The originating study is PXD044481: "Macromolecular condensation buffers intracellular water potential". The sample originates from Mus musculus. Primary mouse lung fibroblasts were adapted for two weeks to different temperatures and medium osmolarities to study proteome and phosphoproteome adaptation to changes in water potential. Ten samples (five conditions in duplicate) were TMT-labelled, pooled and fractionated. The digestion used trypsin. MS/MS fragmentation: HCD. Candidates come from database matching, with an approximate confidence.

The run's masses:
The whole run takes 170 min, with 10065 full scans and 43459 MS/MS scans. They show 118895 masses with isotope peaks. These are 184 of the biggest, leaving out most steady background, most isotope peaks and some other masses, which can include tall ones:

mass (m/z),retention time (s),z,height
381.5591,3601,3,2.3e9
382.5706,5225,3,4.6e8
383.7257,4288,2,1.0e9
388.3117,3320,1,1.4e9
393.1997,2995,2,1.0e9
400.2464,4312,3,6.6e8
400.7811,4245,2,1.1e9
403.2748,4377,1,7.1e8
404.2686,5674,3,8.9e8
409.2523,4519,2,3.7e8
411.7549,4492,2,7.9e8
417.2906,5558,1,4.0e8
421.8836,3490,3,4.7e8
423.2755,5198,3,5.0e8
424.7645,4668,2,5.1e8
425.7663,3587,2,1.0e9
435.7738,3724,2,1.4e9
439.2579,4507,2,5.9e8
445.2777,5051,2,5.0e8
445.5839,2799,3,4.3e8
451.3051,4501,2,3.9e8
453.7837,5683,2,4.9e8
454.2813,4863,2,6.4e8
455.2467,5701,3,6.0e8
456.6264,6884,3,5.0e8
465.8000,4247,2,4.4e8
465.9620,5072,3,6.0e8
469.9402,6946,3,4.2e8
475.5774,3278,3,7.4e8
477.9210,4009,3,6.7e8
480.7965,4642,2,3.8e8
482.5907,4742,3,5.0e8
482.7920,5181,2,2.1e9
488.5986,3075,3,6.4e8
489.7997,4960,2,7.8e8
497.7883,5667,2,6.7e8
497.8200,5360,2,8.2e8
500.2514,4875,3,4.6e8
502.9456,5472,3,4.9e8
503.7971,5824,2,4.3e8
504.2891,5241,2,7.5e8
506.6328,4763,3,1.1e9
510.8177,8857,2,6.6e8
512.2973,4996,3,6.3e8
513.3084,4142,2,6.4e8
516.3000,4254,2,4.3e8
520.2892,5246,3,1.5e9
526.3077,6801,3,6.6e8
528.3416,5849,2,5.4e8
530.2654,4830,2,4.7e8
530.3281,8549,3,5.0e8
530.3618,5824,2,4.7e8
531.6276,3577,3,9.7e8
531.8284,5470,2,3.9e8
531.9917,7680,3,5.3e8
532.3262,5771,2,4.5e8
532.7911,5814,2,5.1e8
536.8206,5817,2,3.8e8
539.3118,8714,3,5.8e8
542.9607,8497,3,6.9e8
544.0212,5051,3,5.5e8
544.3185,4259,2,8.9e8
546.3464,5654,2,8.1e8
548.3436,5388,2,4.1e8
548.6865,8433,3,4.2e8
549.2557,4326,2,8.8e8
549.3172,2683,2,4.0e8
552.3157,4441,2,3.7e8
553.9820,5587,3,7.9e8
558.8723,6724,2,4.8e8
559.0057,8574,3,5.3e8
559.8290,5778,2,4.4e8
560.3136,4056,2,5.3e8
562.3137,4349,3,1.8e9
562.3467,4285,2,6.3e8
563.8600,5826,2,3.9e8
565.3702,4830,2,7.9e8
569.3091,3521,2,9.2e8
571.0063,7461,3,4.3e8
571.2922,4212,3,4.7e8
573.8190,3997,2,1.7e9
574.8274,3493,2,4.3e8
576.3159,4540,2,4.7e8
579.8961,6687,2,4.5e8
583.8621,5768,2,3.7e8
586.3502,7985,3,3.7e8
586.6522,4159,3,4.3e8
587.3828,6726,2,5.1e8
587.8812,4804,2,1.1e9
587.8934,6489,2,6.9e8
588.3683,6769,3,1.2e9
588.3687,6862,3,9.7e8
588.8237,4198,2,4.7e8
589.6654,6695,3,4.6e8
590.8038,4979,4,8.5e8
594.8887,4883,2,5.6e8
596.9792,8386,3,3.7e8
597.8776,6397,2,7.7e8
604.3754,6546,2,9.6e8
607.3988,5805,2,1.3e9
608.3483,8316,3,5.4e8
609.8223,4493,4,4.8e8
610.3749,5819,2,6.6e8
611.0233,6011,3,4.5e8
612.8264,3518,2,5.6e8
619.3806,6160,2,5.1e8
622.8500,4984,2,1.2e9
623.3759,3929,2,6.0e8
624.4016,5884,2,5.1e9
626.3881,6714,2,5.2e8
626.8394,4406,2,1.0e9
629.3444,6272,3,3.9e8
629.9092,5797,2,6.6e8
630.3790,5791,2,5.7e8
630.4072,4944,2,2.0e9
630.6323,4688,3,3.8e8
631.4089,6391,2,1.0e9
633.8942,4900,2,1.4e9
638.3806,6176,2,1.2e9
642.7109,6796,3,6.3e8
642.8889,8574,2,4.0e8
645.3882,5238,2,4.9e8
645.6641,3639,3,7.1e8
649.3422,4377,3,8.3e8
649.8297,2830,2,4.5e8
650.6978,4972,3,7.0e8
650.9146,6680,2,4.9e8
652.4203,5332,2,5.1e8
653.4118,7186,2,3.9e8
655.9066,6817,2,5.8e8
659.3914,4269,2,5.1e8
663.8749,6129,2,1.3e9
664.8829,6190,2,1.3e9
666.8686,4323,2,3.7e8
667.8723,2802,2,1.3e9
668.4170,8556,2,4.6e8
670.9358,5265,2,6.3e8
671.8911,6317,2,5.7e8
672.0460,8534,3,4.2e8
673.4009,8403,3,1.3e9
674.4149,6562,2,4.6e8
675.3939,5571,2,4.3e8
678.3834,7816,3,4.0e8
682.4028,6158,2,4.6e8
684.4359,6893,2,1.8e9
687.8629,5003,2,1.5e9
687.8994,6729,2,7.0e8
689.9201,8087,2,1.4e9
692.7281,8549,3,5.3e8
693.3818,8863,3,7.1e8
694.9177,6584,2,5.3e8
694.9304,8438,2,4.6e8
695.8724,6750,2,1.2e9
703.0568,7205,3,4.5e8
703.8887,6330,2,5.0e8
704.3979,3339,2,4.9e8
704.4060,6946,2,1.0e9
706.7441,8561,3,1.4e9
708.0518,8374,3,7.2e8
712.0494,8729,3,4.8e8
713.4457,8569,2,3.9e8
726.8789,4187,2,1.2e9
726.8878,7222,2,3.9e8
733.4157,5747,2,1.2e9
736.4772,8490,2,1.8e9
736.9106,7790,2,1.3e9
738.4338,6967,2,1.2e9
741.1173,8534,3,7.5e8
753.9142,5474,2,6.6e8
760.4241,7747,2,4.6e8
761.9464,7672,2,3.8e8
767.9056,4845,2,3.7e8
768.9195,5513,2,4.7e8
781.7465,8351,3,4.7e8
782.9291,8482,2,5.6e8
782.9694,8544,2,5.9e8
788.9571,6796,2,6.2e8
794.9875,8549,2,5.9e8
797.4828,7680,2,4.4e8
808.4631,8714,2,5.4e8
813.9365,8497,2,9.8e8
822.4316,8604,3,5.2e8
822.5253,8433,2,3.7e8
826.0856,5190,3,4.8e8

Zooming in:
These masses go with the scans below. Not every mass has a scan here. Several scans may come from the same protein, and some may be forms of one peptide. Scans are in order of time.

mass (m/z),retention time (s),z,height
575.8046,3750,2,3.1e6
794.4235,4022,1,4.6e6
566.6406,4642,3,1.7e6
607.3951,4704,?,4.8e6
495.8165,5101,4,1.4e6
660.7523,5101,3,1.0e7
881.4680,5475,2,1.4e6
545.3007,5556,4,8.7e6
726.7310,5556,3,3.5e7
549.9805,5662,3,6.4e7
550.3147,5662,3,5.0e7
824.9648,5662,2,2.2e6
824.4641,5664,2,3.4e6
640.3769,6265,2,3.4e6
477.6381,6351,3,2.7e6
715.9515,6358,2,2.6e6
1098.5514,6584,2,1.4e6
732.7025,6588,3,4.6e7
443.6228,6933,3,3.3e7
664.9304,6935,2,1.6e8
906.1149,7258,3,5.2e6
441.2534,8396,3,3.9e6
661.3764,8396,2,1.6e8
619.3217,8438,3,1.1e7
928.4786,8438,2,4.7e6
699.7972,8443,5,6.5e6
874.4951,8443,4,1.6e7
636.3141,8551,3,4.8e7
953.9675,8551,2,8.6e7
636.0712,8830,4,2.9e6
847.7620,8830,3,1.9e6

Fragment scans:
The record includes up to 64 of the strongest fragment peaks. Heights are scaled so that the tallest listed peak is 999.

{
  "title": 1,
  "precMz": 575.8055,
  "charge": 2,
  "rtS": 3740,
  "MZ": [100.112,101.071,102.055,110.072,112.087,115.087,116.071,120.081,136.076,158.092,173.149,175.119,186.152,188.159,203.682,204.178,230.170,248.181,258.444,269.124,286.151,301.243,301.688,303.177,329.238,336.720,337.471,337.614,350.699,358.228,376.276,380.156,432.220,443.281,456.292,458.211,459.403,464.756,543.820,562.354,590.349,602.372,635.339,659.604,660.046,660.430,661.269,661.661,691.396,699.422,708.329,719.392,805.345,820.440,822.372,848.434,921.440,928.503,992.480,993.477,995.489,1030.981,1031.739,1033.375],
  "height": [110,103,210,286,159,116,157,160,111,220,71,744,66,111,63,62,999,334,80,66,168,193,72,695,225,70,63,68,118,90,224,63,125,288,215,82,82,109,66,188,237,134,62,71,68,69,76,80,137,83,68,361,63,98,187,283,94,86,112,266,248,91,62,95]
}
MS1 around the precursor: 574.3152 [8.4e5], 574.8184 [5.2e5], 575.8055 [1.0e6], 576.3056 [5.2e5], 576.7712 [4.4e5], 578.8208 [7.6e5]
Annotated peaks: 101.071 [Imm-Q], 102.055 [Imm-E], 112.087 [Imm-R-NH3], 120.081 [Imm-F], 158.092 [y1-NH3], 175.119 [y1], 230.170 [intact tag], 286.151 [y2-NH3], 301.243 [a1], 303.177 [y2], 329.238 [b1], 432.220 [y3], 443.281 [b2], 562.354 [a3], 590.349 [b3], 691.396 [a4], 708.329 [y5], 719.392 [b4], 805.345 [y6-NH3], 820.440 [a5], 822.372 [y6], 848.434 [b5]
Call: (tmt)-VNFEEQR, 0.99
From: Signal transducer and activator of transcription (Stat2, Q3UDU1)

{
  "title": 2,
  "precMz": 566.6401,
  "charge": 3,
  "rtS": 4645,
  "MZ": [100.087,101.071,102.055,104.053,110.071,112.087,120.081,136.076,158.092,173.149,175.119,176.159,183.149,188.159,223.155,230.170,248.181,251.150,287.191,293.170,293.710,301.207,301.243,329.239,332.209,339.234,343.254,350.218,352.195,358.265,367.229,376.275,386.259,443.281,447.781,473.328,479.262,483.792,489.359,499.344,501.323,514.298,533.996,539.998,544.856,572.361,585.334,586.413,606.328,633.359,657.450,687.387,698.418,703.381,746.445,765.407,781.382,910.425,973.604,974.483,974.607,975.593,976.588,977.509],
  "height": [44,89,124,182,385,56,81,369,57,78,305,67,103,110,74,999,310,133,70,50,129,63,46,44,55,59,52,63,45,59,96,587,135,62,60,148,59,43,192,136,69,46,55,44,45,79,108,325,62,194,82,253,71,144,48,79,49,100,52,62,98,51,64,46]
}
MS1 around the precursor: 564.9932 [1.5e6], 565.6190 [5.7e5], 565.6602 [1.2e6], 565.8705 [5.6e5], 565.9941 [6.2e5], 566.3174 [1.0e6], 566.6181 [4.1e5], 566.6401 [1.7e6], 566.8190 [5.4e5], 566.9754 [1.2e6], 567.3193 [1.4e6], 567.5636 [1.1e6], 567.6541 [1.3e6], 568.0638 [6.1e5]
Annotated peaks: 102.055 [Imm-E], 104.053 [Imm-M], 110.071 [Imm-H], 223.155 [a2], 230.170 [intact tag], 251.150 [b2], 293.710 [y3^2+], 332.209 [b3-H2O], 350.218 [b3], 358.265 [y1-H2O], 376.275 [y1], 479.262 [b4], 489.359 [y2], 586.413 [y3], 657.450 [y4], 781.382 [b7], 910.425 [b8]
Call: HLVESTNEMAPLK(tmt), 0.99
From: UDP-glucose:glycoprotein glucosyltransferase 1 (Uggt1, Q6P5E4)

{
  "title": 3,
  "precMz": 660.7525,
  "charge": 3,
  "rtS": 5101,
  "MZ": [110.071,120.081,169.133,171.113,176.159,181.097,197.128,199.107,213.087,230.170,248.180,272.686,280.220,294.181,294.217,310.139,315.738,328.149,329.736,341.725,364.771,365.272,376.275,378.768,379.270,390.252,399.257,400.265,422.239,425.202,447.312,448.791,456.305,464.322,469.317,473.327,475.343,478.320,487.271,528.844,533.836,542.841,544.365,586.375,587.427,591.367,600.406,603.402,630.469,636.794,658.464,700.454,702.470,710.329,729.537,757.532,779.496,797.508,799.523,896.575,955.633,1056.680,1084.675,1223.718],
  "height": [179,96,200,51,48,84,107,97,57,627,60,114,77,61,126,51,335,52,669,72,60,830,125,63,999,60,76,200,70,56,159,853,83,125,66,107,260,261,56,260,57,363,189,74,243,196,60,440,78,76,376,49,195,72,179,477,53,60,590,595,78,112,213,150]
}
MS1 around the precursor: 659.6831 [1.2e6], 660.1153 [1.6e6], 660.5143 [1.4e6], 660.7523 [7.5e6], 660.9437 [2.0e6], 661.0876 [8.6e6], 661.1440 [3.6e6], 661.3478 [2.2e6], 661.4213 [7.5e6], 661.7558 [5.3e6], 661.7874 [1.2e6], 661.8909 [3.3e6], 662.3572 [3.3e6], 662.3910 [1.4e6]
Annotated peaks: 169.133 [int(VP-CO)], 171.113 [int(AV)], 181.097 [int(PT-H2O)], 197.128 [int(VP)], 199.107 [int(PT)], 230.170 [intact tag], 294.181 [int(PPV)], 294.217 [b1^2+], 310.139 [int(PTE-H2O)], 328.149 [int(PTE)], 329.736 [b2^2+], 379.270 [b3^2+], 400.265 [y5^2+], 422.239 [int(PPVQ)], 425.202 [int(PTEP)], 448.791 [y6^2+], 469.317 [b5-H2O^2+], 475.343 [y2], 478.320 [b5^2+], 533.836 [b6-H2O^2+], 542.841 [b6^2+], 586.375 [y3-NH3], 587.427 [b1], 591.367 [b7^2+], 603.402 [y3], 630.469 [a2], 658.464 [b2], 702.470 [y4], 729.537 [a3], 757.532 [b3], 779.496 [int(PPVQK(tmt))], 799.523 [y5], 896.575 [y6], 955.633 [b5], 1056.680 [a6], 1084.675 [b6], 1223.718 [y9]
Call: (tmt)-K(tmt)AVPTEPPVQK(tmt)V, 0.99
From: Adenosine 3'-phospho 5'-phosphosulfate transporter 1 (Slc35b2, Q91ZN5)

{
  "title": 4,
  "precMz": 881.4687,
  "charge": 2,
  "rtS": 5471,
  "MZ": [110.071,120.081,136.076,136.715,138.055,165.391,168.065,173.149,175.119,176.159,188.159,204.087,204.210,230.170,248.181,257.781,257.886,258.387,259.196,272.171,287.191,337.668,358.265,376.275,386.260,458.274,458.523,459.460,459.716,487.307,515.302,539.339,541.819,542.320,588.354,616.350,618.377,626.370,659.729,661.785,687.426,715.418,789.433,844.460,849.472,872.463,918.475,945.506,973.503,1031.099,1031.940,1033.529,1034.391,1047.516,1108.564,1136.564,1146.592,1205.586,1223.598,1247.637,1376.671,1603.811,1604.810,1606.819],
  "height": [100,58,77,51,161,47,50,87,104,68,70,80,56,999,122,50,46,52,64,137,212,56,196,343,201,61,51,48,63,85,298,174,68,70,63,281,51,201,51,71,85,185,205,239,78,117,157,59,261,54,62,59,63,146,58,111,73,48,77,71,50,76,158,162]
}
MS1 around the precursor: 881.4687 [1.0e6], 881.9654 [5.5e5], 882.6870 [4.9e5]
Annotated peaks: 136.076 [Imm-Y], 230.170 [intact tag], 259.196 [a1], 287.191 [b1], 358.265 [a2], 376.275 [y1], 386.260 [b2], 487.307 [a3], 515.302 [b3], 539.339 [y2], 588.354 [a4], 616.350 [b4], 626.370 [y3], 687.426 [a5], 715.418 [b5], 789.433 [y4], 844.460 [b6], 872.463 [precursor-H2O^2+], 918.475 [y5], 945.506 [a7], 973.503 [b7], 1047.516 [y6], 1108.564 [a8], 1136.564 [b8], 1146.592 [y7], 1205.586 [b9-H2O], 1223.598 [b9], 1247.637 [y8], 1376.671 [y9]
Call: (tmt)-GVETVEEYSYK(tmt), 0.99
From: Mitogen-activated protein kinase kinase kinase 4 (Map3k4, O08648)

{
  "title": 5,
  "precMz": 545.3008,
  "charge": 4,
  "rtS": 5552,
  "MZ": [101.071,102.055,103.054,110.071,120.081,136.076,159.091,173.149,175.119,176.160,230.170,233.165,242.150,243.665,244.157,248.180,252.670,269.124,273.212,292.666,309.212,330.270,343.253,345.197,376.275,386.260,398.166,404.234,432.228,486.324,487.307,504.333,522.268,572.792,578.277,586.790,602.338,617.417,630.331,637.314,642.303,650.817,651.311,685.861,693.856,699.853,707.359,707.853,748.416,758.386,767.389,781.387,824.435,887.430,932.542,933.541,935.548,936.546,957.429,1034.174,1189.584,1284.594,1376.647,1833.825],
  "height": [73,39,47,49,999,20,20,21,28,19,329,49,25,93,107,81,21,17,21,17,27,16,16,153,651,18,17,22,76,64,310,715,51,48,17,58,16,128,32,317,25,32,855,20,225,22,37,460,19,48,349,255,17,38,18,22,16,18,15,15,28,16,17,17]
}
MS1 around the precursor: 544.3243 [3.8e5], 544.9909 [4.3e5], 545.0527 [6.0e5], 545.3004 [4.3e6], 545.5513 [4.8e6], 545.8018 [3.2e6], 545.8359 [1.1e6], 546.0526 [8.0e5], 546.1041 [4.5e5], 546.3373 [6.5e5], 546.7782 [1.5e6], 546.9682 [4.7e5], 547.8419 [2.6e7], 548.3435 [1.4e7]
Annotated peaks: 101.071 [Imm-Q], 102.055 [Imm-E], 120.081 [Imm-F], 230.170 [intact tag], 242.150 [int(IQ)], 244.157 [y2-NH3^2+], 252.670 [y2^2+], 309.212 [y3^2+], 345.197 [b1], 376.275 [y1], 404.234 [a2], 432.228 [b2], 486.324 [y2-H2O], 487.307 [y2-NH3], 504.333 [y2], 522.268 [b7^2+], 578.277 [b8-NH3^2+], 586.790 [b8^2+], 617.417 [y3], 630.331 [b4], 642.303 [b9-H2O^2+], 651.311 [b9^2+], 707.853 [b10^2+], 758.386 [b5], 781.387 [b11^2+], 887.430 [b6], 1284.594 [b9-NH3]
Call: (tmt)-DSPTQEREELFIQK(tmt), 0.99
From: Serine/threonine-protein phosphatase 2A 56 kDa regulatory subunit (Ppp2r5d, Q7TNL5)

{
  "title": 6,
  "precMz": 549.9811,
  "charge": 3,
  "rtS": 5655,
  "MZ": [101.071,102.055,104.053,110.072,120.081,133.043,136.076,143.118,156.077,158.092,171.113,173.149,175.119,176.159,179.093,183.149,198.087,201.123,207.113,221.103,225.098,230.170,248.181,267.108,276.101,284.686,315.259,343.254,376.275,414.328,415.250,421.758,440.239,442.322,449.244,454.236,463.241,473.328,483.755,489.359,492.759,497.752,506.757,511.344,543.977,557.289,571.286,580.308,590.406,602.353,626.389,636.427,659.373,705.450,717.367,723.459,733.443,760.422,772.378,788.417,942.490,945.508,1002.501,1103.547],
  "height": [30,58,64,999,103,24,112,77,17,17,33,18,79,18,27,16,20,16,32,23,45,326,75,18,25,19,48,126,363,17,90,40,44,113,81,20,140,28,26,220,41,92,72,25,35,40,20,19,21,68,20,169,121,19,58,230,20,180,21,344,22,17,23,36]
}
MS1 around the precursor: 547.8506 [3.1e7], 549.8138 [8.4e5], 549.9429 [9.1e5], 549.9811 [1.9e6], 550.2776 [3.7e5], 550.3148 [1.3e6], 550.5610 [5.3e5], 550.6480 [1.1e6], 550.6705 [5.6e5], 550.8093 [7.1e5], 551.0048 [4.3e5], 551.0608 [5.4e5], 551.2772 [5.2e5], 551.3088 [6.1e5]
Annotated peaks: 102.055 [Imm-E], 110.072 [Imm-H], 120.081 [Imm-F], 133.043 [Imm-C(cam)], 225.098 [int(HS)], 230.170 [intact tag], 267.108 [int(EH)], 315.259 [a1], 343.254 [b1], 376.275 [y1], 414.328 [a2], 421.758 [y5-H2O^2+], 442.322 [b2], 454.236 [b6-H2O^2+], 463.241 [b6^2+], 489.359 [y2], 497.752 [b7-H2O^2+], 506.757 [b7^2+], 543.977 [precursor-H2O^3+], 571.286 [b8-H2O^2+], 602.353 [b3], 636.427 [y3], 659.373 [b4], 705.450 [y4-H2O], 723.459 [y4], 760.422 [a5], 788.417 [b5]
Call: (tmt)-LVC(cam)GEHSFIK(tmt), 0.99
From: Interferon-activable protein 204 (Ifi204, P0DOV2)

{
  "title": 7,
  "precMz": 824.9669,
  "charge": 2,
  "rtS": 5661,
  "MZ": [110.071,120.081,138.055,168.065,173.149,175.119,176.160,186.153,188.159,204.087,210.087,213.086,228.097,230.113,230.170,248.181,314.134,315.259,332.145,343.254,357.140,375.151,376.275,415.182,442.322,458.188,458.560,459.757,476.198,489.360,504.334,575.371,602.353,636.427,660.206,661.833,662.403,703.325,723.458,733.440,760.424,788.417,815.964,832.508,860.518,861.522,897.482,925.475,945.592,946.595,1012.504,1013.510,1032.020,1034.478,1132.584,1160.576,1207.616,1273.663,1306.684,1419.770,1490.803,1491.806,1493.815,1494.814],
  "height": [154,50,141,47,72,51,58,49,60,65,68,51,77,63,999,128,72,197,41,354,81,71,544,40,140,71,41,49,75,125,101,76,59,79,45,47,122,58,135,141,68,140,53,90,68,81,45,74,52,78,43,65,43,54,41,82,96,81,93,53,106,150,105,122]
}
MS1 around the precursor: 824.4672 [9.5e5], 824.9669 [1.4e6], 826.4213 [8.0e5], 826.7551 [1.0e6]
Annotated peaks: 110.071 [Imm-H], 120.081 [Imm-F], 230.170 [intact tag], 315.259 [a1], 343.254 [b1], 376.275 [y1], 442.322 [b2], 489.360 [y2], 602.353 [b3], 636.427 [y3], 723.458 [y4], 760.424 [a5], 788.417 [b5], 860.518 [y5], 861.522 [y5 iso1], 897.482 [a6], 925.475 [b6], 1012.504 [b7], 1013.510 [b7 iso1]
Call: (tmt)-LVC(cam)GEHSFIK(tmt) selected as M+1, 0.99
From: Interferon-activable protein 204 (Ifi204, P0DOV2)

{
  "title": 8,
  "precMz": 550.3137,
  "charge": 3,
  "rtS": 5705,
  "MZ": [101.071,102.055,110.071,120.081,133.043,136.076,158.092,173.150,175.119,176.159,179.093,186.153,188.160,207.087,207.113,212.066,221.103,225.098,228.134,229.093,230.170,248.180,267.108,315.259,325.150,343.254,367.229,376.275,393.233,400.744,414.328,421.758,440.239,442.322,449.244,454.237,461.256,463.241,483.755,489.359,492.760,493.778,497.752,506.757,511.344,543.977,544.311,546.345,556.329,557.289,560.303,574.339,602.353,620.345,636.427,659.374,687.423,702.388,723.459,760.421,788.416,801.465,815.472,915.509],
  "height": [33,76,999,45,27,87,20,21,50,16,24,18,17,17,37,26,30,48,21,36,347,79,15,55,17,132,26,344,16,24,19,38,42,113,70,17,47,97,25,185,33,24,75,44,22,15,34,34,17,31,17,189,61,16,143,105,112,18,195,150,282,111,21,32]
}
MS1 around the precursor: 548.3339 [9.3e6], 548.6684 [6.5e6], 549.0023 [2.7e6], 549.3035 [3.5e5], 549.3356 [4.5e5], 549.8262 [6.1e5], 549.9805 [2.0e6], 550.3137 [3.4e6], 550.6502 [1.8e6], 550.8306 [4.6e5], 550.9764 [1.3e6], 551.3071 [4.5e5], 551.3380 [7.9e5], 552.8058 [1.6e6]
Annotated peaks: 102.055 [Imm-E], 110.071 [Imm-H], 120.081 [Imm-F], 133.043 [Imm-C(cam)], 207.087 [int(HS-H2O)], 225.098 [int(HS)], 230.170 [intact tag], 267.108 [int(EH)], 315.259 [a1], 343.254 [b1], 376.275 [y1], 414.328 [a2], 421.758 [y5-H2O^2+], 442.322 [b2], 454.237 [b6-H2O^2+], 463.241 [b6^2+], 489.359 [y2], 497.752 [b7-H2O^2+], 506.757 [b7^2+], 543.977 [precursor-H2O^3+], 544.311 [precursor-H2O^3+ iso1], 602.353 [b3], 636.427 [y3], 659.374 [b4], 723.459 [y4], 760.421 [a5], 788.416 [b5]
Call: (tmt)-LVC(cam)GEHSFIK(tmt) selected as M+1, 0.99
From: Interferon-activable protein 204 (Ifi204, P0DOV2)

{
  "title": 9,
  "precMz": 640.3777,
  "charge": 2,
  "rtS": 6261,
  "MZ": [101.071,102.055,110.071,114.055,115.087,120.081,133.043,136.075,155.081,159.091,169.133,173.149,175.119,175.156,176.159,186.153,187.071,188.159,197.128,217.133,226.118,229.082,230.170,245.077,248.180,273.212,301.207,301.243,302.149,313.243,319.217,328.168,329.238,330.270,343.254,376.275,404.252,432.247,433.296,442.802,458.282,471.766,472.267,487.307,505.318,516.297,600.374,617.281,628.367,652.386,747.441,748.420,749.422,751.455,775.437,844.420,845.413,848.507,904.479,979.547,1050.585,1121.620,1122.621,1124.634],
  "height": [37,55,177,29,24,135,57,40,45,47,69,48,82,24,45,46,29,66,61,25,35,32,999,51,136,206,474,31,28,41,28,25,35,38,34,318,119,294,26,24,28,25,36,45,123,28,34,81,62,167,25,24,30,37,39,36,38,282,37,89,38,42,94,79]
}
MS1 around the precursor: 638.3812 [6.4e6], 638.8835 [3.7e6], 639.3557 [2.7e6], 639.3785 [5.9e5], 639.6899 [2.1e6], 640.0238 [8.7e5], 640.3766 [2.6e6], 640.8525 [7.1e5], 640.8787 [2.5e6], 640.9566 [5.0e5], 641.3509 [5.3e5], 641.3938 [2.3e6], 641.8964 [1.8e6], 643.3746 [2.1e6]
Annotated peaks: 102.055 [Imm-E], 120.081 [Imm-F], 169.133 [int(PV-CO)], 197.128 [int(PV)], 230.170 [intact tag], 273.212 [a1], 301.207 [b1], 328.168 [int(MPV)], 376.275 [y1], 404.252 [a2], 432.247 [b2], 487.307 [y2-H2O], 505.318 [y2], 600.374 [a4], 628.367 [b4], 652.386 [y3], 747.441 [a5], 751.455 [y4], 775.437 [b5], 848.507 [y5], 904.479 [b6], 979.547 [y6]
Call: (tmt)-AMPVFEK(tmt), 0.99
From: FAT atypical cadherin 1 (Fat1, A0A1L1SQU7)

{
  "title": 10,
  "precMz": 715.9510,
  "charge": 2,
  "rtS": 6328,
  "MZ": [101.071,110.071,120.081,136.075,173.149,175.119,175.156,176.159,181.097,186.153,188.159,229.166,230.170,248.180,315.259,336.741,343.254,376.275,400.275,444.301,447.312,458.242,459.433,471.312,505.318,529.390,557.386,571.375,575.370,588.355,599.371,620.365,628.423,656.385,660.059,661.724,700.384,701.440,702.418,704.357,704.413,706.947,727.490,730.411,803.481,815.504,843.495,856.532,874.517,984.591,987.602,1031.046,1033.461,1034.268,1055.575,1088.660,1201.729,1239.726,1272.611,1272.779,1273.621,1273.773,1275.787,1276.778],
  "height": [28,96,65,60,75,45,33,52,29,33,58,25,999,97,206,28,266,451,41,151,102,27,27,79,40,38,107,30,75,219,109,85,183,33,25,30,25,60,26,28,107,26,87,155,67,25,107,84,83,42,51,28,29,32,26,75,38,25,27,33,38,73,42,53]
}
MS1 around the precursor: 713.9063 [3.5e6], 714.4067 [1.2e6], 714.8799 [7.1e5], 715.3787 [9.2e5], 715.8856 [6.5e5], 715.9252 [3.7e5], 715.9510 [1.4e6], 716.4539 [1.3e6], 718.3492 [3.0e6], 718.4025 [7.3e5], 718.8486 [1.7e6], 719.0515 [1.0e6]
Annotated peaks: 101.071 [Imm-Q], 230.170 [intact tag], 315.259 [a1], 343.254 [b1], 376.275 [y1], 444.301 [b2], 447.312 [y2], 529.390 [a3], 557.386 [b3], 575.370 [y3], 628.423 [b4], 704.413 [y4], 706.947 [precursor-H2O^2+], 727.490 [b5], 803.481 [y5], 856.532 [b6], 874.517 [y6], 984.591 [b7], 987.602 [y7]
Call: (tmt)-LTLAVEQAK(tmt), 0.99
From: Actin-related protein 5 (Actr5, Q80US4)

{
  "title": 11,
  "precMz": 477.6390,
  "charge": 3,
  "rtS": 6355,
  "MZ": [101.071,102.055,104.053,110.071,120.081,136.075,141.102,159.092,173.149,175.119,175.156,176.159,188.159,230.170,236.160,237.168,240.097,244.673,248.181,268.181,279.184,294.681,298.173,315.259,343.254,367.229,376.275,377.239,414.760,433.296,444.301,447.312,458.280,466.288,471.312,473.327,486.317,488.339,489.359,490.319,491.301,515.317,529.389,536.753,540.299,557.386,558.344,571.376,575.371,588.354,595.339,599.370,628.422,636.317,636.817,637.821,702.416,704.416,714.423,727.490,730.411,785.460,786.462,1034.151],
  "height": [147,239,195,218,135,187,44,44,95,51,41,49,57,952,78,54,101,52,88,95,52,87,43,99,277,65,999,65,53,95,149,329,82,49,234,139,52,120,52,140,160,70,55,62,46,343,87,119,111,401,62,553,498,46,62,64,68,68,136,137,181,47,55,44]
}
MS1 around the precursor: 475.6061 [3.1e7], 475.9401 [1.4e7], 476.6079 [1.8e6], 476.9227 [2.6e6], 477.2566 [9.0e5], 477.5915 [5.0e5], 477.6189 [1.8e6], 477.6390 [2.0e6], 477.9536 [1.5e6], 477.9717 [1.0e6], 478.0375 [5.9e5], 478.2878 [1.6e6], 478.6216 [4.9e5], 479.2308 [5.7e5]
The same neutral mass as scan 10, at another charge and at about the same time. Recurring here: that scan's b2, b3, b4, b5, y1, y2, y3 and y4.
Annotated peaks: 101.071 [Imm-Q], 102.055 [Imm-E], 230.170 [intact tag], 315.259 [a1], 343.254 [b1], 376.275 [y1], 444.301 [b2], 447.312 [y2], 529.389 [a3], 557.386 [b3], 558.344 [y3-NH3], 575.371 [y3], 628.422 [b4], 704.416 [y4], 727.490 [b5], 786.462 [y5-NH3]
Call: (tmt)-LTLAVEQAK(tmt), 0.99
From: Actin-related protein 5 (Actr5, Q80US4)

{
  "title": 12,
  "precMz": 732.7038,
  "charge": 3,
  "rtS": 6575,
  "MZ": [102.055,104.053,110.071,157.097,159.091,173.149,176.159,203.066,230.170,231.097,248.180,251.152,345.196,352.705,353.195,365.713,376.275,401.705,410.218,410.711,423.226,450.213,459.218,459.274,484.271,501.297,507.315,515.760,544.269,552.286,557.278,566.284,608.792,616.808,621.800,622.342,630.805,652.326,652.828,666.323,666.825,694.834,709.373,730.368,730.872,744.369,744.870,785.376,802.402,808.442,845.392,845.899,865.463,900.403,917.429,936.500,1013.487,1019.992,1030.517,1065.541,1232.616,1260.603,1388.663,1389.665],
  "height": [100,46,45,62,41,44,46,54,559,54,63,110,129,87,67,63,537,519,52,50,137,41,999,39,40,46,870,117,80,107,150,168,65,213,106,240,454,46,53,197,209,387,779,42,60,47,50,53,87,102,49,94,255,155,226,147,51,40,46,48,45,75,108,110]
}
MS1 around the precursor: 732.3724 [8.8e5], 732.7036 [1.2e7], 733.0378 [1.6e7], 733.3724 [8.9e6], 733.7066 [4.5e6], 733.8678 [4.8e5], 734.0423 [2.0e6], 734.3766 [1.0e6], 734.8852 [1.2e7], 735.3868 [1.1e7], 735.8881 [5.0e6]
Annotated peaks: 102.055 [Imm-E], 104.053 [Imm-M], 157.097 [int(GV)], 159.091 [Imm-W], 203.066 [int(SD)], 230.170 [intact tag], 231.097 [int(TE)], 251.152 [b2^2+], 345.196 [b1], 376.275 [y1], 401.705 [b4^2+], 450.213 [b5-H2O^2+], 459.218 [b5^2+], 484.271 [b2-NH3], 501.297 [b2], 507.315 [y2], 515.760 [b6^2+], 557.278 [b7-H2O^2+], 566.284 [b7^2+], 621.800 [b8-H2O^2+], 622.342 [y3], 630.805 [b8^2+], 666.323 [b9^2+], 666.825 [b9^2+ iso1], 694.834 [b10^2+], 709.373 [y4], 744.369 [b11^2+], 744.870 [b11^2+ iso1], 785.376 [b4-NH3], 802.402 [b4], 808.442 [y5], 845.392 [b13^2+], 845.899 [b13^2+ iso1], 865.463 [y6], 900.403 [b5-NH3], 917.429 [b5], 936.500 [y7], 1013.487 [b6-NH3], 1030.517 [b6], 1065.541 [y8], 1232.616 [a8], 1260.603 [b8], 1388.663 [b10], 1389.665 [b10 iso1]
Call: (tmt)-DRWDDLTEAGVSDMK(tmt), 0.99
From: Podocalyxin (Podxl, Q9R0M4)

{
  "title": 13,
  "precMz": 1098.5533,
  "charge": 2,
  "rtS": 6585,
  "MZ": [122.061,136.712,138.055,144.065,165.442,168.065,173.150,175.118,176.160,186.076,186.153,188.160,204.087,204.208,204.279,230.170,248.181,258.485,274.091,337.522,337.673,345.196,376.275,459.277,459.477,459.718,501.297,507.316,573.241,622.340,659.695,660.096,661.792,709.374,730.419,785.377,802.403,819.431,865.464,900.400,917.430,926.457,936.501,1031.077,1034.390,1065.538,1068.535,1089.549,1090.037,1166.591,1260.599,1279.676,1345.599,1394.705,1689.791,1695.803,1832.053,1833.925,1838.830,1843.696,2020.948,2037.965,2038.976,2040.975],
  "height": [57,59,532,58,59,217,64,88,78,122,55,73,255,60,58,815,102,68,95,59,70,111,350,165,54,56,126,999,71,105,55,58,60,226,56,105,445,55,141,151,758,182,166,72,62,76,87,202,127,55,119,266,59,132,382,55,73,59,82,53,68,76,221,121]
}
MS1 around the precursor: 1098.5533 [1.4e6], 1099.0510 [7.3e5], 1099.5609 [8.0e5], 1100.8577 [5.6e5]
Same neutral mass as scan 12, in a different charge state and at about the same time. Shared peaks include that scan's b8, y1, y2, y3, y4, y6, y7 and y8.
Annotated peaks: 230.170 [intact tag], 345.196 [b1], 376.275 [y1], 501.297 [b2], 507.316 [y2], 573.241 [int(RWDD)], 622.340 [y3], 709.374 [y4], 785.377 [b4-NH3], 802.403 [b4], 865.464 [y6], 900.400 [b5-NH3], 917.430 [b5], 926.457 [y14^2+], 936.501 [y7], 1065.538 [y8], 1089.549 [precursor-H2O^2+], 1090.037 [precursor-NH3^2+], 1166.591 [y9], 1260.599 [b8], 1279.676 [y10], 1394.705 [y11], 1689.791 [b13], 1695.803 [y13]
Call: (tmt)-DRWDDLTEAGVSDMK(tmt), 0.99
From: Podocalyxin (Podxl, Q9R0M4)

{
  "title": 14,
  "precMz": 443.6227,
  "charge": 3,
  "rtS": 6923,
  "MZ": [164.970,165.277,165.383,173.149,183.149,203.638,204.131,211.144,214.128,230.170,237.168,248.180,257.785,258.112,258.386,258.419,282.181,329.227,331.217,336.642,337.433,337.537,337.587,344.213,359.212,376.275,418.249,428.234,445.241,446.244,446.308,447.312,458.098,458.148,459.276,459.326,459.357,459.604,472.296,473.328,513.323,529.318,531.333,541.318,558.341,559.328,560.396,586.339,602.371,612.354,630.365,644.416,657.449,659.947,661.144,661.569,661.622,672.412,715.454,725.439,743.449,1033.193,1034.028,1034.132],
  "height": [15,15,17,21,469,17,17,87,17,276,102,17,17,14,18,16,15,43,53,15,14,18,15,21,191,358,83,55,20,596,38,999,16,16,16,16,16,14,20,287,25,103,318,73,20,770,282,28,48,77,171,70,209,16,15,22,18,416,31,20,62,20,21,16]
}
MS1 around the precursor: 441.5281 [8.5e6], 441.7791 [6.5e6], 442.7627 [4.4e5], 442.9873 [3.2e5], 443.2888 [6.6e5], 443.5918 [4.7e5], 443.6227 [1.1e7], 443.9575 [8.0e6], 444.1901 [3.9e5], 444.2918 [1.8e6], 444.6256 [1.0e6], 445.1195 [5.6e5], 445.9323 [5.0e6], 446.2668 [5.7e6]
Annotated peaks: 183.149 [int(LP-CO)], 211.144 [int(LP)], 230.170 [intact tag], 282.181 [int(PIA)], 329.227 [y4^2+], 331.217 [a1], 359.212 [b1], 376.275 [y1], 418.249 [a2], 428.234 [b2-H2O], 446.244 [b2], 447.312 [y2], 531.333 [a3], 541.318 [b3-H2O], 559.328 [b3], 560.396 [y3], 644.416 [a4], 657.449 [y4], 672.412 [b4]
Call: (tmt)-ESLLPIAK(tmt), 0.99
From: UTP--glucose-1-phosphate uridylyltransferase (Ugp2, Q91ZJ5)

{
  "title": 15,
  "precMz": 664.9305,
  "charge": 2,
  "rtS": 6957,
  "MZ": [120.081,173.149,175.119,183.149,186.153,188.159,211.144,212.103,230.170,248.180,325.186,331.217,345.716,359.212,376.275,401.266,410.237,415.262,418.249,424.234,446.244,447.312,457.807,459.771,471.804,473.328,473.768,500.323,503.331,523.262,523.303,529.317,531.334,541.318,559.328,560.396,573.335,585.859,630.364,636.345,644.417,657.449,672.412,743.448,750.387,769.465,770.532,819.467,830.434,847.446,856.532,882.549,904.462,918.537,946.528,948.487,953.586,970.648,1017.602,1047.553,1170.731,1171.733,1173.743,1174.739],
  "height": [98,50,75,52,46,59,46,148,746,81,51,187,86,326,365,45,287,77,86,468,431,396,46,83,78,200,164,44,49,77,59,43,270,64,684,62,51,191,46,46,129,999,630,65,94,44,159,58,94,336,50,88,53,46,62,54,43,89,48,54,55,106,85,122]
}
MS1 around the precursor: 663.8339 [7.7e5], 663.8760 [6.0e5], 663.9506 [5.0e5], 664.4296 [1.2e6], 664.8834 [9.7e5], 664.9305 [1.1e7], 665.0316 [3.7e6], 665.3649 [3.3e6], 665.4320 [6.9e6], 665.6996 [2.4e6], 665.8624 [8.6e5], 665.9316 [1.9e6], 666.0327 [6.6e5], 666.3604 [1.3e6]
The same neutral mass as scan 14, at another charge. The peaks in common include scan 14's b1, b2, b3, b4, y1, y2, y3 and y4.
Annotated peaks: 183.149 [int(LP-CO)], 211.144 [int(LP)], 230.170 [intact tag], 331.217 [a1], 359.212 [b1], 376.275 [y1], 418.249 [a2], 446.244 [b2], 447.312 [y2], 531.334 [a3], 541.318 [b3-H2O], 559.328 [b3], 560.396 [y3], 644.417 [a4], 657.449 [y4], 672.412 [b4], 769.465 [b5], 770.532 [y5], 882.549 [b6], 953.586 [b7], 970.648 [y7]
Call: (tmt)-ESLLPIAK(tmt), 0.99
From: UTP--glucose-1-phosphate uridylyltransferase (Ugp2, Q91ZJ5)
Likely co-fragmented peptide: (tmt)-RGFQEVVTPNIFNSR [z=3] - 175.119 [y1], 523.262 [y4], 636.345 [y5], 750.387 [y6], 847.446 [y7], 946.528 [b6], 948.487 [y8], 1047.553 [y9]

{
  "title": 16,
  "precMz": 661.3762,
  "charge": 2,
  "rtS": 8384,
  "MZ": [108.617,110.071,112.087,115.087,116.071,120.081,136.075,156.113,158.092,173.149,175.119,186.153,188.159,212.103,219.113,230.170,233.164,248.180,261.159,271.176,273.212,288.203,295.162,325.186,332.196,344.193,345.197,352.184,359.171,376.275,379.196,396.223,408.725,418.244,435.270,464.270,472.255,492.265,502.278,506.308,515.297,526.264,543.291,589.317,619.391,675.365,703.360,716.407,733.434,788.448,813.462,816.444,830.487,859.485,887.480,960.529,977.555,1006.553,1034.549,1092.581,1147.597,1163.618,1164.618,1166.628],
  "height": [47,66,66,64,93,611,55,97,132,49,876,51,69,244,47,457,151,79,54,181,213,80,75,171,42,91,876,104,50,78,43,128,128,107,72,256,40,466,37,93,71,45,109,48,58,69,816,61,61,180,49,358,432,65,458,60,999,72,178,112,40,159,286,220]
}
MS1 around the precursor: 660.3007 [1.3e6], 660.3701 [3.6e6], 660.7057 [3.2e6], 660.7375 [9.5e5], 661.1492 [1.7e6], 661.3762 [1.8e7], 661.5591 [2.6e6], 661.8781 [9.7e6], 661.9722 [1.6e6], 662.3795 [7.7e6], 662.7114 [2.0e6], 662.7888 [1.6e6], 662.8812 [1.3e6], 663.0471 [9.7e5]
Annotated peaks: 112.087 [Imm-R-NH3], 120.081 [Imm-F], 158.092 [y1-NH3], 175.119 [y1], 212.103 [int(PN)], 219.113 [int(AF)], 230.170 [intact tag], 233.164 [int(FI-CO)], 261.159 [int(FI)], 271.176 [y2-NH3], 288.203 [y2], 325.186 [int(PNL)], 332.196 [int(LAF)], 345.197 [b1], 359.171 [int(FPN)], 396.223 [int(PNLA)], 418.244 [y3-NH3], 435.270 [y3], 464.270 [a2], 472.255 [int(FPNL)], 492.265 [b2], 506.308 [y4], 543.291 [int(PNLAF)], 589.317 [b3], 619.391 [y5], 675.365 [a4], 703.360 [b4], 716.407 [y6-NH3], 733.434 [y6], 788.448 [a5], 813.462 [y7-NH3], 816.444 [b5], 830.487 [y7], 859.485 [a6], 887.480 [b6], 960.529 [y8-NH3], 977.555 [y8], 1006.553 [a7], 1034.549 [b7]
Call: (tmt)-DFPNLAFIR, 0.99
From: Prolargin (Prelp, Q9JK53)

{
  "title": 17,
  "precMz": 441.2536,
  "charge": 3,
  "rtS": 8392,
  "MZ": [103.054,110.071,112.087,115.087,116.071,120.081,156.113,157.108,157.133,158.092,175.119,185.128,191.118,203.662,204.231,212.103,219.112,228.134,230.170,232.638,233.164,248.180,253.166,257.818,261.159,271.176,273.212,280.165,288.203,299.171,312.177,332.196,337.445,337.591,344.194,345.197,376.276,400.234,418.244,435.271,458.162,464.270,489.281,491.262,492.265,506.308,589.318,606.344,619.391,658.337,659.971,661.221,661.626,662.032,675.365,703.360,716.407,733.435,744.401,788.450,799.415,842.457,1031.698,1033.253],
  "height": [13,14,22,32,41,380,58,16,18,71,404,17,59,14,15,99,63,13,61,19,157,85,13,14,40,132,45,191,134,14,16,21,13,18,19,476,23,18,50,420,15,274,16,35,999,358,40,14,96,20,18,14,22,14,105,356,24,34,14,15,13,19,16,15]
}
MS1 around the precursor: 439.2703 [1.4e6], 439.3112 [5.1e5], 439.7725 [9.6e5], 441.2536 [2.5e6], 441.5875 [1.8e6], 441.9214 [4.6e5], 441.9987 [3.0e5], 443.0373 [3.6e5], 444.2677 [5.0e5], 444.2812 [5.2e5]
Same neutral mass as scan 16, in a different charge state and at about the same time. The peaks in common include that scan's b3, b4, y1, y2, y3, y4, y5 and y6.
Annotated peaks: 112.087 [Imm-R-NH3], 120.081 [Imm-F], 157.108 [y1-H2O], 157.133 [int(LA-CO)], 158.092 [y1-NH3], 175.119 [y1], 185.128 [int(LA)], 191.118 [int(AF-CO)], 212.103 [int(PN)], 219.112 [int(AF)], 228.134 [int(NL)], 230.170 [intact tag], 233.164 [int(FI-CO)], 261.159 [int(FI)], 271.176 [y2-NH3], 288.203 [y2], 299.171 [int(NLA)], 332.196 [int(LAF)], 345.197 [b1], 418.244 [y3-NH3], 435.271 [y3], 464.270 [a2], 489.281 [y8^2+], 492.265 [b2], 506.308 [y4], 589.318 [b3], 619.391 [y5], 675.365 [a4], 703.360 [b4], 716.407 [y6-NH3], 733.435 [y6], 799.415 [b5-NH3]
Call: (tmt)-DFPNLAFIR, 0.99
From: Prolargin (Prelp, Q9JK53)

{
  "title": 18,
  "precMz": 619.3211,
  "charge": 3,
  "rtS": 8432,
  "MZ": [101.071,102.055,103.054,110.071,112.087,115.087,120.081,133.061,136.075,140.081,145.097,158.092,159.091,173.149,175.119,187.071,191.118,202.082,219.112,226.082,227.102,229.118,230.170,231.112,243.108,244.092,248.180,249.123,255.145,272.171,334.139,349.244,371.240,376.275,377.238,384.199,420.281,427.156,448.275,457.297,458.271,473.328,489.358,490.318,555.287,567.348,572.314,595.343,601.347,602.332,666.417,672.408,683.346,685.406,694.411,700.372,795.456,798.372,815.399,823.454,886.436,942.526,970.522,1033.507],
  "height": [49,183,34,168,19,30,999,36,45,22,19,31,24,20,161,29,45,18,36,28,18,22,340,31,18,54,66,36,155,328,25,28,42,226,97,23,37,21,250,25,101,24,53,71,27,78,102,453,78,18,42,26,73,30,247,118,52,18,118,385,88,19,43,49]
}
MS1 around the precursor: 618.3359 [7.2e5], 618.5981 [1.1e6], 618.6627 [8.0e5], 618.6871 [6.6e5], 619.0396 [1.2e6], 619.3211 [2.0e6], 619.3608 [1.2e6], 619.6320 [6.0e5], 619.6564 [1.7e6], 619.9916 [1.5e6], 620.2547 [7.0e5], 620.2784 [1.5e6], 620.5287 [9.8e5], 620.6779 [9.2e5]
Annotated peaks: 101.071 [Imm-Q], 102.055 [Imm-E], 112.087 [Imm-R-NH3], 120.081 [Imm-F], 158.092 [y1-NH3], 175.119 [y1], 187.071 [int(AD)], 191.118 [int(AF-CO)], 202.082 [int(NS)], 219.112 [int(AF)], 229.118 [int(VE)], 230.170 [intact tag], 243.108 [int(QN)], 244.092 [int(DQ)], 255.145 [y2-NH3], 272.171 [y2], 334.139 [int(FAD)], 349.244 [a1], 371.240 [y3], 377.238 [b1], 420.281 [a2], 448.275 [b2], 458.271 [y4], 555.287 [y5-NH3], 567.348 [a3], 572.314 [y5], 595.343 [b3], 666.417 [a4], 683.346 [y6-NH3], 694.411 [b4], 700.372 [y6], 795.456 [a5], 798.372 [y7-NH3], 815.399 [y7], 823.454 [b5], 886.436 [y8], 942.526 [a6], 970.522 [b6], 1033.507 [y9]
Call: (tmt)-FAFVEFADQNSVPR, 0.99
From: Splicing regulatory glutamine/lysine-rich protein 1 (Srek1, Q8BZX4)

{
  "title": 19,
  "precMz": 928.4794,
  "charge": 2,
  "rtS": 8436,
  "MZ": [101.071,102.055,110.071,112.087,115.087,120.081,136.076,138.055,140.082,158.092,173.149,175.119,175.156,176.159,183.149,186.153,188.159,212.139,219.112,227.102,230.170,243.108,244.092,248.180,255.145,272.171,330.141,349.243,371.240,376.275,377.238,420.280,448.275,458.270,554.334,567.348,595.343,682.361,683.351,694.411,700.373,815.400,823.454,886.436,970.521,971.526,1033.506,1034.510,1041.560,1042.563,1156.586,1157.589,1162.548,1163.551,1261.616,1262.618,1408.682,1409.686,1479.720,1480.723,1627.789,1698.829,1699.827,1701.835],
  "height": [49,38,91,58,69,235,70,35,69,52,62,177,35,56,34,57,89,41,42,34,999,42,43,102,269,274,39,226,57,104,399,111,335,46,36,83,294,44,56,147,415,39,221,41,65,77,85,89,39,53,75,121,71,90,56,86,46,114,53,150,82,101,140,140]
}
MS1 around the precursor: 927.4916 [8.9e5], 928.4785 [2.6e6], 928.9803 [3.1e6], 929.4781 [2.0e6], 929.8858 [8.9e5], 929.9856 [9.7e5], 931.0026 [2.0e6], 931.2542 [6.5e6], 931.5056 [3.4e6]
Same neutral mass as scan 18, at another charge and at about the same time. Recurring here: scan 18's y1, y2, y3, y4, y6, y7, y8 and y9.
Annotated peaks: 101.071 [Imm-Q], 102.055 [Imm-E], 112.087 [Imm-R-NH3], 120.081 [Imm-F], 158.092 [y1-NH3], 175.119 [y1], 219.112 [int(AF)], 230.170 [intact tag], 243.108 [int(QN)], 244.092 [int(DQ)], 255.145 [y2-NH3], 272.171 [y2], 330.141 [int(QNS)], 349.243 [a1], 371.240 [y3], 377.238 [b1], 420.280 [a2], 448.275 [b2], 458.270 [y4], 567.348 [a3], 595.343 [b3], 682.361 [y6-H2O], 683.351 [y6-NH3], 694.411 [b4], 700.373 [y6], 815.400 [y7], 823.454 [b5], 886.436 [y8], 970.521 [b6], 971.526 [b6 iso1], 1033.506 [y9], 1034.510 [y9 iso1], 1041.560 [b7], 1156.586 [b8], 1162.548 [y10], 1163.551 [y10 iso1], 1261.616 [y11], 1262.618 [y11 iso1], 1408.682 [y12], 1479.720 [y13]
Call: (tmt)-FAFVEFADQNSVPR, 0.99
From: Splicing regulatory glutamine/lysine-rich protein 1 (Srek1, Q8BZX4)

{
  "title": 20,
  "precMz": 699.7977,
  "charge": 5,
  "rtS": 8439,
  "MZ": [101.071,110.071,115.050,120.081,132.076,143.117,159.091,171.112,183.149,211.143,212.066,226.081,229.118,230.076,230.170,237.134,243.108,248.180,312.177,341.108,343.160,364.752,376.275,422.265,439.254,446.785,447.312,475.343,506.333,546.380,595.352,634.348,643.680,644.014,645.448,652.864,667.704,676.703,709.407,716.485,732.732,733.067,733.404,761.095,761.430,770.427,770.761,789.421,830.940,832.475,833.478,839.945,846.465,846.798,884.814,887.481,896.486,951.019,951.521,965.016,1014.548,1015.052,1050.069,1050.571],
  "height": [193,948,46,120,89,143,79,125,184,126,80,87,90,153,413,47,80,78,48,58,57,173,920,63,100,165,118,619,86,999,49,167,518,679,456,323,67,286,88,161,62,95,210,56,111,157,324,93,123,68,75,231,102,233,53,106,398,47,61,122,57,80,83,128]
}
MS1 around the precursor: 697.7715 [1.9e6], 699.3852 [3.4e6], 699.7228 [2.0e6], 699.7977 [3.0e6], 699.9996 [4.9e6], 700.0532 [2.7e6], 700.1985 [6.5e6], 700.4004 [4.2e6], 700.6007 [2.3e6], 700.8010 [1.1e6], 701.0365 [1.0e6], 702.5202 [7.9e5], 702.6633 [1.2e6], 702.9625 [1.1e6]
Annotated peaks: 101.071 [Imm-Q], 110.071 [Imm-H], 120.081 [Imm-F], 143.117 [int(VA-CO)], 171.112 [int(VA)], 183.149 [int(PI-CO)], 211.143 [int(PI)], 229.118 [int(DL)], 230.076 [int(DN)], 230.170 [intact tag], 237.134 [int(HV)], 243.108 [int(NQ)], 343.160 [int(LDN)], 376.275 [y1], 439.254 [int(PILD)], 446.785 [b4^2+], 475.343 [y2], 546.380 [y3], 595.352 [b7^2+], 643.680 [b13^3+], 644.014 [b13^3+ iso1], 645.448 [y4], 652.864 [b8^2+], 676.703 [b14^3+], 709.407 [b9^2+], 716.485 [y5], 732.732 [b16^3+], 733.067 [b16^3+ iso1], 733.404 [b16^3+ iso2], 770.427 [b17^3+], 770.761 [b17^3+ iso1], 789.421 [b10^2+], 830.940 [b11-H2O^2+], 839.945 [b11^2+], 846.465 [b19^3+], 846.798 [b19^3+ iso1], 887.481 [b12-H2O^2+], 896.486 [b12^2+], 965.016 [b13^2+], 1014.548 [b14^2+], 1015.052 [b14^2+ iso1], 1050.069 [b15^2+], 1050.571 [b15^2+ iso1]
Call: (tmt)-ASFK(tmt)PAEDLC(cam)TLHVAPILDNQAVAVK(tmt), 0.99
From: Podocalyxin (Podxl, Q9R0M4)

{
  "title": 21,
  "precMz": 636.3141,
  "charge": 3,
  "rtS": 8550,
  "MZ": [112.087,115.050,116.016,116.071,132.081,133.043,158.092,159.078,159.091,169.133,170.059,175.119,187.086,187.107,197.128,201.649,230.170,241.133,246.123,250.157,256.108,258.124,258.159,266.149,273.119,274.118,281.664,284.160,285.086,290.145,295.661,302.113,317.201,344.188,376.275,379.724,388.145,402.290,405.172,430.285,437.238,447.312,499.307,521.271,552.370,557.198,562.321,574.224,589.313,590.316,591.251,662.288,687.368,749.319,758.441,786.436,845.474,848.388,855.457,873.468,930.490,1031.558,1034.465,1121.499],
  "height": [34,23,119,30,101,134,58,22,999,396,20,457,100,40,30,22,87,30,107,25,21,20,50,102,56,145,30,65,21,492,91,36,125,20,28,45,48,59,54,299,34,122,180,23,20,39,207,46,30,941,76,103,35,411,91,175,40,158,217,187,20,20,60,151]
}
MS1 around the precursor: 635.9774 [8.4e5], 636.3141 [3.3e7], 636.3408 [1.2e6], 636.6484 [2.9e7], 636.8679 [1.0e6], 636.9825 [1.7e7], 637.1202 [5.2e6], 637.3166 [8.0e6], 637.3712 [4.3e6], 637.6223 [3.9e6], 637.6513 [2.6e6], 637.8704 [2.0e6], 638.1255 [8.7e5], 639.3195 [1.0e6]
Annotated peaks: 112.087 [Imm-R-NH3], 133.043 [Imm-C(cam)], 158.092 [y1-NH3], 159.078 [int(SA)], 159.091 [Imm-W], 169.133 [int(PV-CO)], 175.119 [y1], 187.107 [int(VS)], 197.128 [int(PV)], 230.170 [intact tag], 246.123 [int(SW-CO)], 256.108 [int(SW-H2O)], 258.124 [int(AW)], 266.149 [int(PVS-H2O)], 273.119 [y2-NH3], 274.118 [int(SW)], 284.160 [int(PVS)], 290.145 [y2], 302.113 [int(WD)], 317.201 [b1], 388.145 [y3-NH3], 402.290 [a2], 405.172 [y3], 430.285 [b2], 562.321 [a3], 574.224 [y4-NH3], 590.316 [b3], 591.251 [y4], 662.288 [y5], 687.368 [b4], 749.319 [y6], 758.441 [a5], 786.436 [b5], 845.474 [a6], 848.388 [y7], 855.457 [b6-H2O], 873.468 [b6], 1034.465 [y8], 1121.499 [y9]
Call: (tmt)-SLC(cam)PVSWVSAWDDR, 0.99
From: Cytochrome c oxidase subunit 6B1 (Cox6b1, P56391)

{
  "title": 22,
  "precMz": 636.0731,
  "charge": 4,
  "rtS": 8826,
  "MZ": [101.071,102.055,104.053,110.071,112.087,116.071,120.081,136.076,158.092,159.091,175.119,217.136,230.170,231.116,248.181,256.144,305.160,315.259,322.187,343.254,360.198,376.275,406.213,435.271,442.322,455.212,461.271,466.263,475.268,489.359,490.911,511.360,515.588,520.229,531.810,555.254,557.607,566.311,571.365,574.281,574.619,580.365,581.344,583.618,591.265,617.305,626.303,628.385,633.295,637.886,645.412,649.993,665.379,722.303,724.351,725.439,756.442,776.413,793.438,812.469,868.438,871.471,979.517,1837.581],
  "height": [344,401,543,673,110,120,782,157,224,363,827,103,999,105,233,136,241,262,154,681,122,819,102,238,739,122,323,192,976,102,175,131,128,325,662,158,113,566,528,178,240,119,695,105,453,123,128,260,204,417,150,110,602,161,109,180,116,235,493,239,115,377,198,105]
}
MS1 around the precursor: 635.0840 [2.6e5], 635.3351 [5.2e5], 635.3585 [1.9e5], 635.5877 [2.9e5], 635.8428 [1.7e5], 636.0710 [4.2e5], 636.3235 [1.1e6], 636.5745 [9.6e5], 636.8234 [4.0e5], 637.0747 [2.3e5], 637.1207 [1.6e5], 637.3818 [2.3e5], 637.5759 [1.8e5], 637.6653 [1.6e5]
Annotated peaks: 104.053 [Imm-M], 110.071 [Imm-H], 112.087 [Imm-R-NH3], 158.092 [y1-NH3], 175.119 [y1], 230.170 [intact tag], 315.259 [a1], 343.254 [b1], 360.198 [y3], 466.263 [b7-H2O^2+], 475.268 [b7^2+], 520.229 [y4], 531.810 [b8^2+], 581.344 [b9^2+], 591.265 [y5], 637.886 [b10^2+], 722.303 [y6], 725.439 [b5], 812.469 [b6]
Call: (tmt)-LGIPDSHIVLMLADDMAC(cam)NAR, 0.99
From: GPI-anchor transamidase (Pigk, Q9CXY9)

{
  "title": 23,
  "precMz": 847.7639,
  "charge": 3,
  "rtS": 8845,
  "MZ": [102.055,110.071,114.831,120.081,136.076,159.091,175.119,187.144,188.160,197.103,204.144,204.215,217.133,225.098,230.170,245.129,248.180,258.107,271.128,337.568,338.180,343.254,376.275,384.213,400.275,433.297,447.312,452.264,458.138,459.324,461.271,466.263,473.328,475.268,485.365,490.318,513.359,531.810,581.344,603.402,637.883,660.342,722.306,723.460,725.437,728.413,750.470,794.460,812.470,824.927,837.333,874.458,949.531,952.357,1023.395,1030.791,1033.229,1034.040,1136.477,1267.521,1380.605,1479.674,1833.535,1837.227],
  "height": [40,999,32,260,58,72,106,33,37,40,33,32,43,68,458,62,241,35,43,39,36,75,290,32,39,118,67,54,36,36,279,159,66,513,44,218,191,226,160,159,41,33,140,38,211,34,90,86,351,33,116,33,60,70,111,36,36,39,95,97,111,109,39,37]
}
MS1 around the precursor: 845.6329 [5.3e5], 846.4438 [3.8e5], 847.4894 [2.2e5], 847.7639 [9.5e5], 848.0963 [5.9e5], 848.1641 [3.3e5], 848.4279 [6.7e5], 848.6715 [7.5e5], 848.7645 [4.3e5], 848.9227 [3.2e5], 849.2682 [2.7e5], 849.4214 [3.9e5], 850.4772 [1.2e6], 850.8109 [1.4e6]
The same neutral mass as scan 22, in a different charge state and at about the same time. Recurring here: that scan's b5, b6, b7^2+, b8^2+, b9^2+, b10^2+, y1 and y6.
Annotated peaks: 110.071 [Imm-H], 175.119 [y1], 197.103 [int(SH-CO)], 225.098 [int(SH)], 230.170 [intact tag], 338.180 [int(SHI)], 343.254 [b1], 400.275 [b2], 466.263 [b7-H2O^2+], 475.268 [b7^2+], 485.365 [a3], 513.359 [b3], 531.810 [b8^2+], 581.344 [b9^2+], 637.883 [b10^2+], 722.306 [y6], 725.437 [b5], 794.460 [b6-H2O], 812.470 [b6], 837.333 [y7], 949.531 [b7], 952.357 [y8], 1023.395 [y9], 1136.477 [y10], 1267.521 [y11], 1380.605 [y12], 1479.674 [y13]
Call: (tmt)-LGIPDSHIVLMLADDMAC(cam)NAR, 0.99
From: GPI-anchor transamidase (Pigk, Q9CXY9)

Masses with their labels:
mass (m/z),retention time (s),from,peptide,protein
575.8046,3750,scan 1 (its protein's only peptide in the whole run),(tmt)-VNFEEQR,Stat2 (rests on one peptide)
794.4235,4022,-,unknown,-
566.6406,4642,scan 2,HLVESTNEMAPLK(tmt),Uggt1
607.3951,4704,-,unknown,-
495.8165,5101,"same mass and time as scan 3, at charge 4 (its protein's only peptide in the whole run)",(tmt)-K(tmt)AVPTEPPVQK(tmt)V,Slc35b2 (rests on one peptide)
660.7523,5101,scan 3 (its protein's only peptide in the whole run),(tmt)-K(tmt)AVPTEPPVQK(tmt)V,Slc35b2 (rests on one peptide)
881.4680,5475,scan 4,(tmt)-GVETVEEYSYK(tmt),Map3k4
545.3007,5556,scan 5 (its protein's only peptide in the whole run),(tmt)-DSPTQEREELFIQK(tmt),Ppp2r5d (rests on one peptide)
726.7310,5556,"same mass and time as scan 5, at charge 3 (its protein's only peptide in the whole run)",(tmt)-DSPTQEREELFIQK(tmt),Ppp2r5d (rests on one peptide)
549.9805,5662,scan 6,(tmt)-LVC(cam)GEHSFIK(tmt),Ifi204
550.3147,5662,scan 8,(tmt)-LVC(cam)GEHSFIK(tmt) selected as M+1,Ifi204
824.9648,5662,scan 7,(tmt)-LVC(cam)GEHSFIK(tmt) selected as M+1,Ifi204
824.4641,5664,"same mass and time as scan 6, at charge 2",(tmt)-LVC(cam)GEHSFIK(tmt),Ifi204
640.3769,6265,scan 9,(tmt)-AMPVFEK(tmt),Fat1
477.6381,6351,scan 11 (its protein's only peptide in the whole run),(tmt)-LTLAVEQAK(tmt),Actr5 (rests on one peptide)
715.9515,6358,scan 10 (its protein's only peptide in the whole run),(tmt)-LTLAVEQAK(tmt),Actr5 (rests on one peptide)
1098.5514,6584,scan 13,(tmt)-DRWDDLTEAGVSDMK(tmt),Podxl
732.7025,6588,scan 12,(tmt)-DRWDDLTEAGVSDMK(tmt),Podxl
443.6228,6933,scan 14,(tmt)-ESLLPIAK(tmt),Ugp2
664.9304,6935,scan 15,(tmt)-ESLLPIAK(tmt),Ugp2
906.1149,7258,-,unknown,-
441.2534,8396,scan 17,(tmt)-DFPNLAFIR,Prelp
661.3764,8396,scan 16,(tmt)-DFPNLAFIR,Prelp
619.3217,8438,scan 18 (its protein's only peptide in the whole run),(tmt)-FAFVEFADQNSVPR,Srek1 (rests on one peptide)
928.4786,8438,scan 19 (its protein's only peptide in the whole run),(tmt)-FAFVEFADQNSVPR,Srek1 (rests on one peptide)
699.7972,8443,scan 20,(tmt)-ASFK(tmt)PAEDLC(cam)TLHVAPILDNQAVAVK(tmt),Podxl
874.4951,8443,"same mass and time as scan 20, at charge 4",(tmt)-ASFK(tmt)PAEDLC(cam)TLHVAPILDNQAVAVK(tmt),Podxl
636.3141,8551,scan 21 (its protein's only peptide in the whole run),(tmt)-SLC(cam)PVSWVSAWDDR,Cox6b1 (rests on one peptide)
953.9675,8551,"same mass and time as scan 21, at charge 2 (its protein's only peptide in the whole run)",(tmt)-SLC(cam)PVSWVSAWDDR,Cox6b1 (rests on one peptide)
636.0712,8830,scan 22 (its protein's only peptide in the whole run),(tmt)-LGIPDSHIVLMLADDMAC(cam)NAR,Pigk (rests on one peptide)
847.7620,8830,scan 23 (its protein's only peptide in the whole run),(tmt)-LGIPDSHIVLMLADDMAC(cam)NAR,Pigk (rests on one peptide)

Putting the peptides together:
- Scans 12, 13 and 20: 2 peptides of Podocalyxin (Podxl, Q9R0M4). These scans cover residues 331-356 and 375-389 of its 503 residues.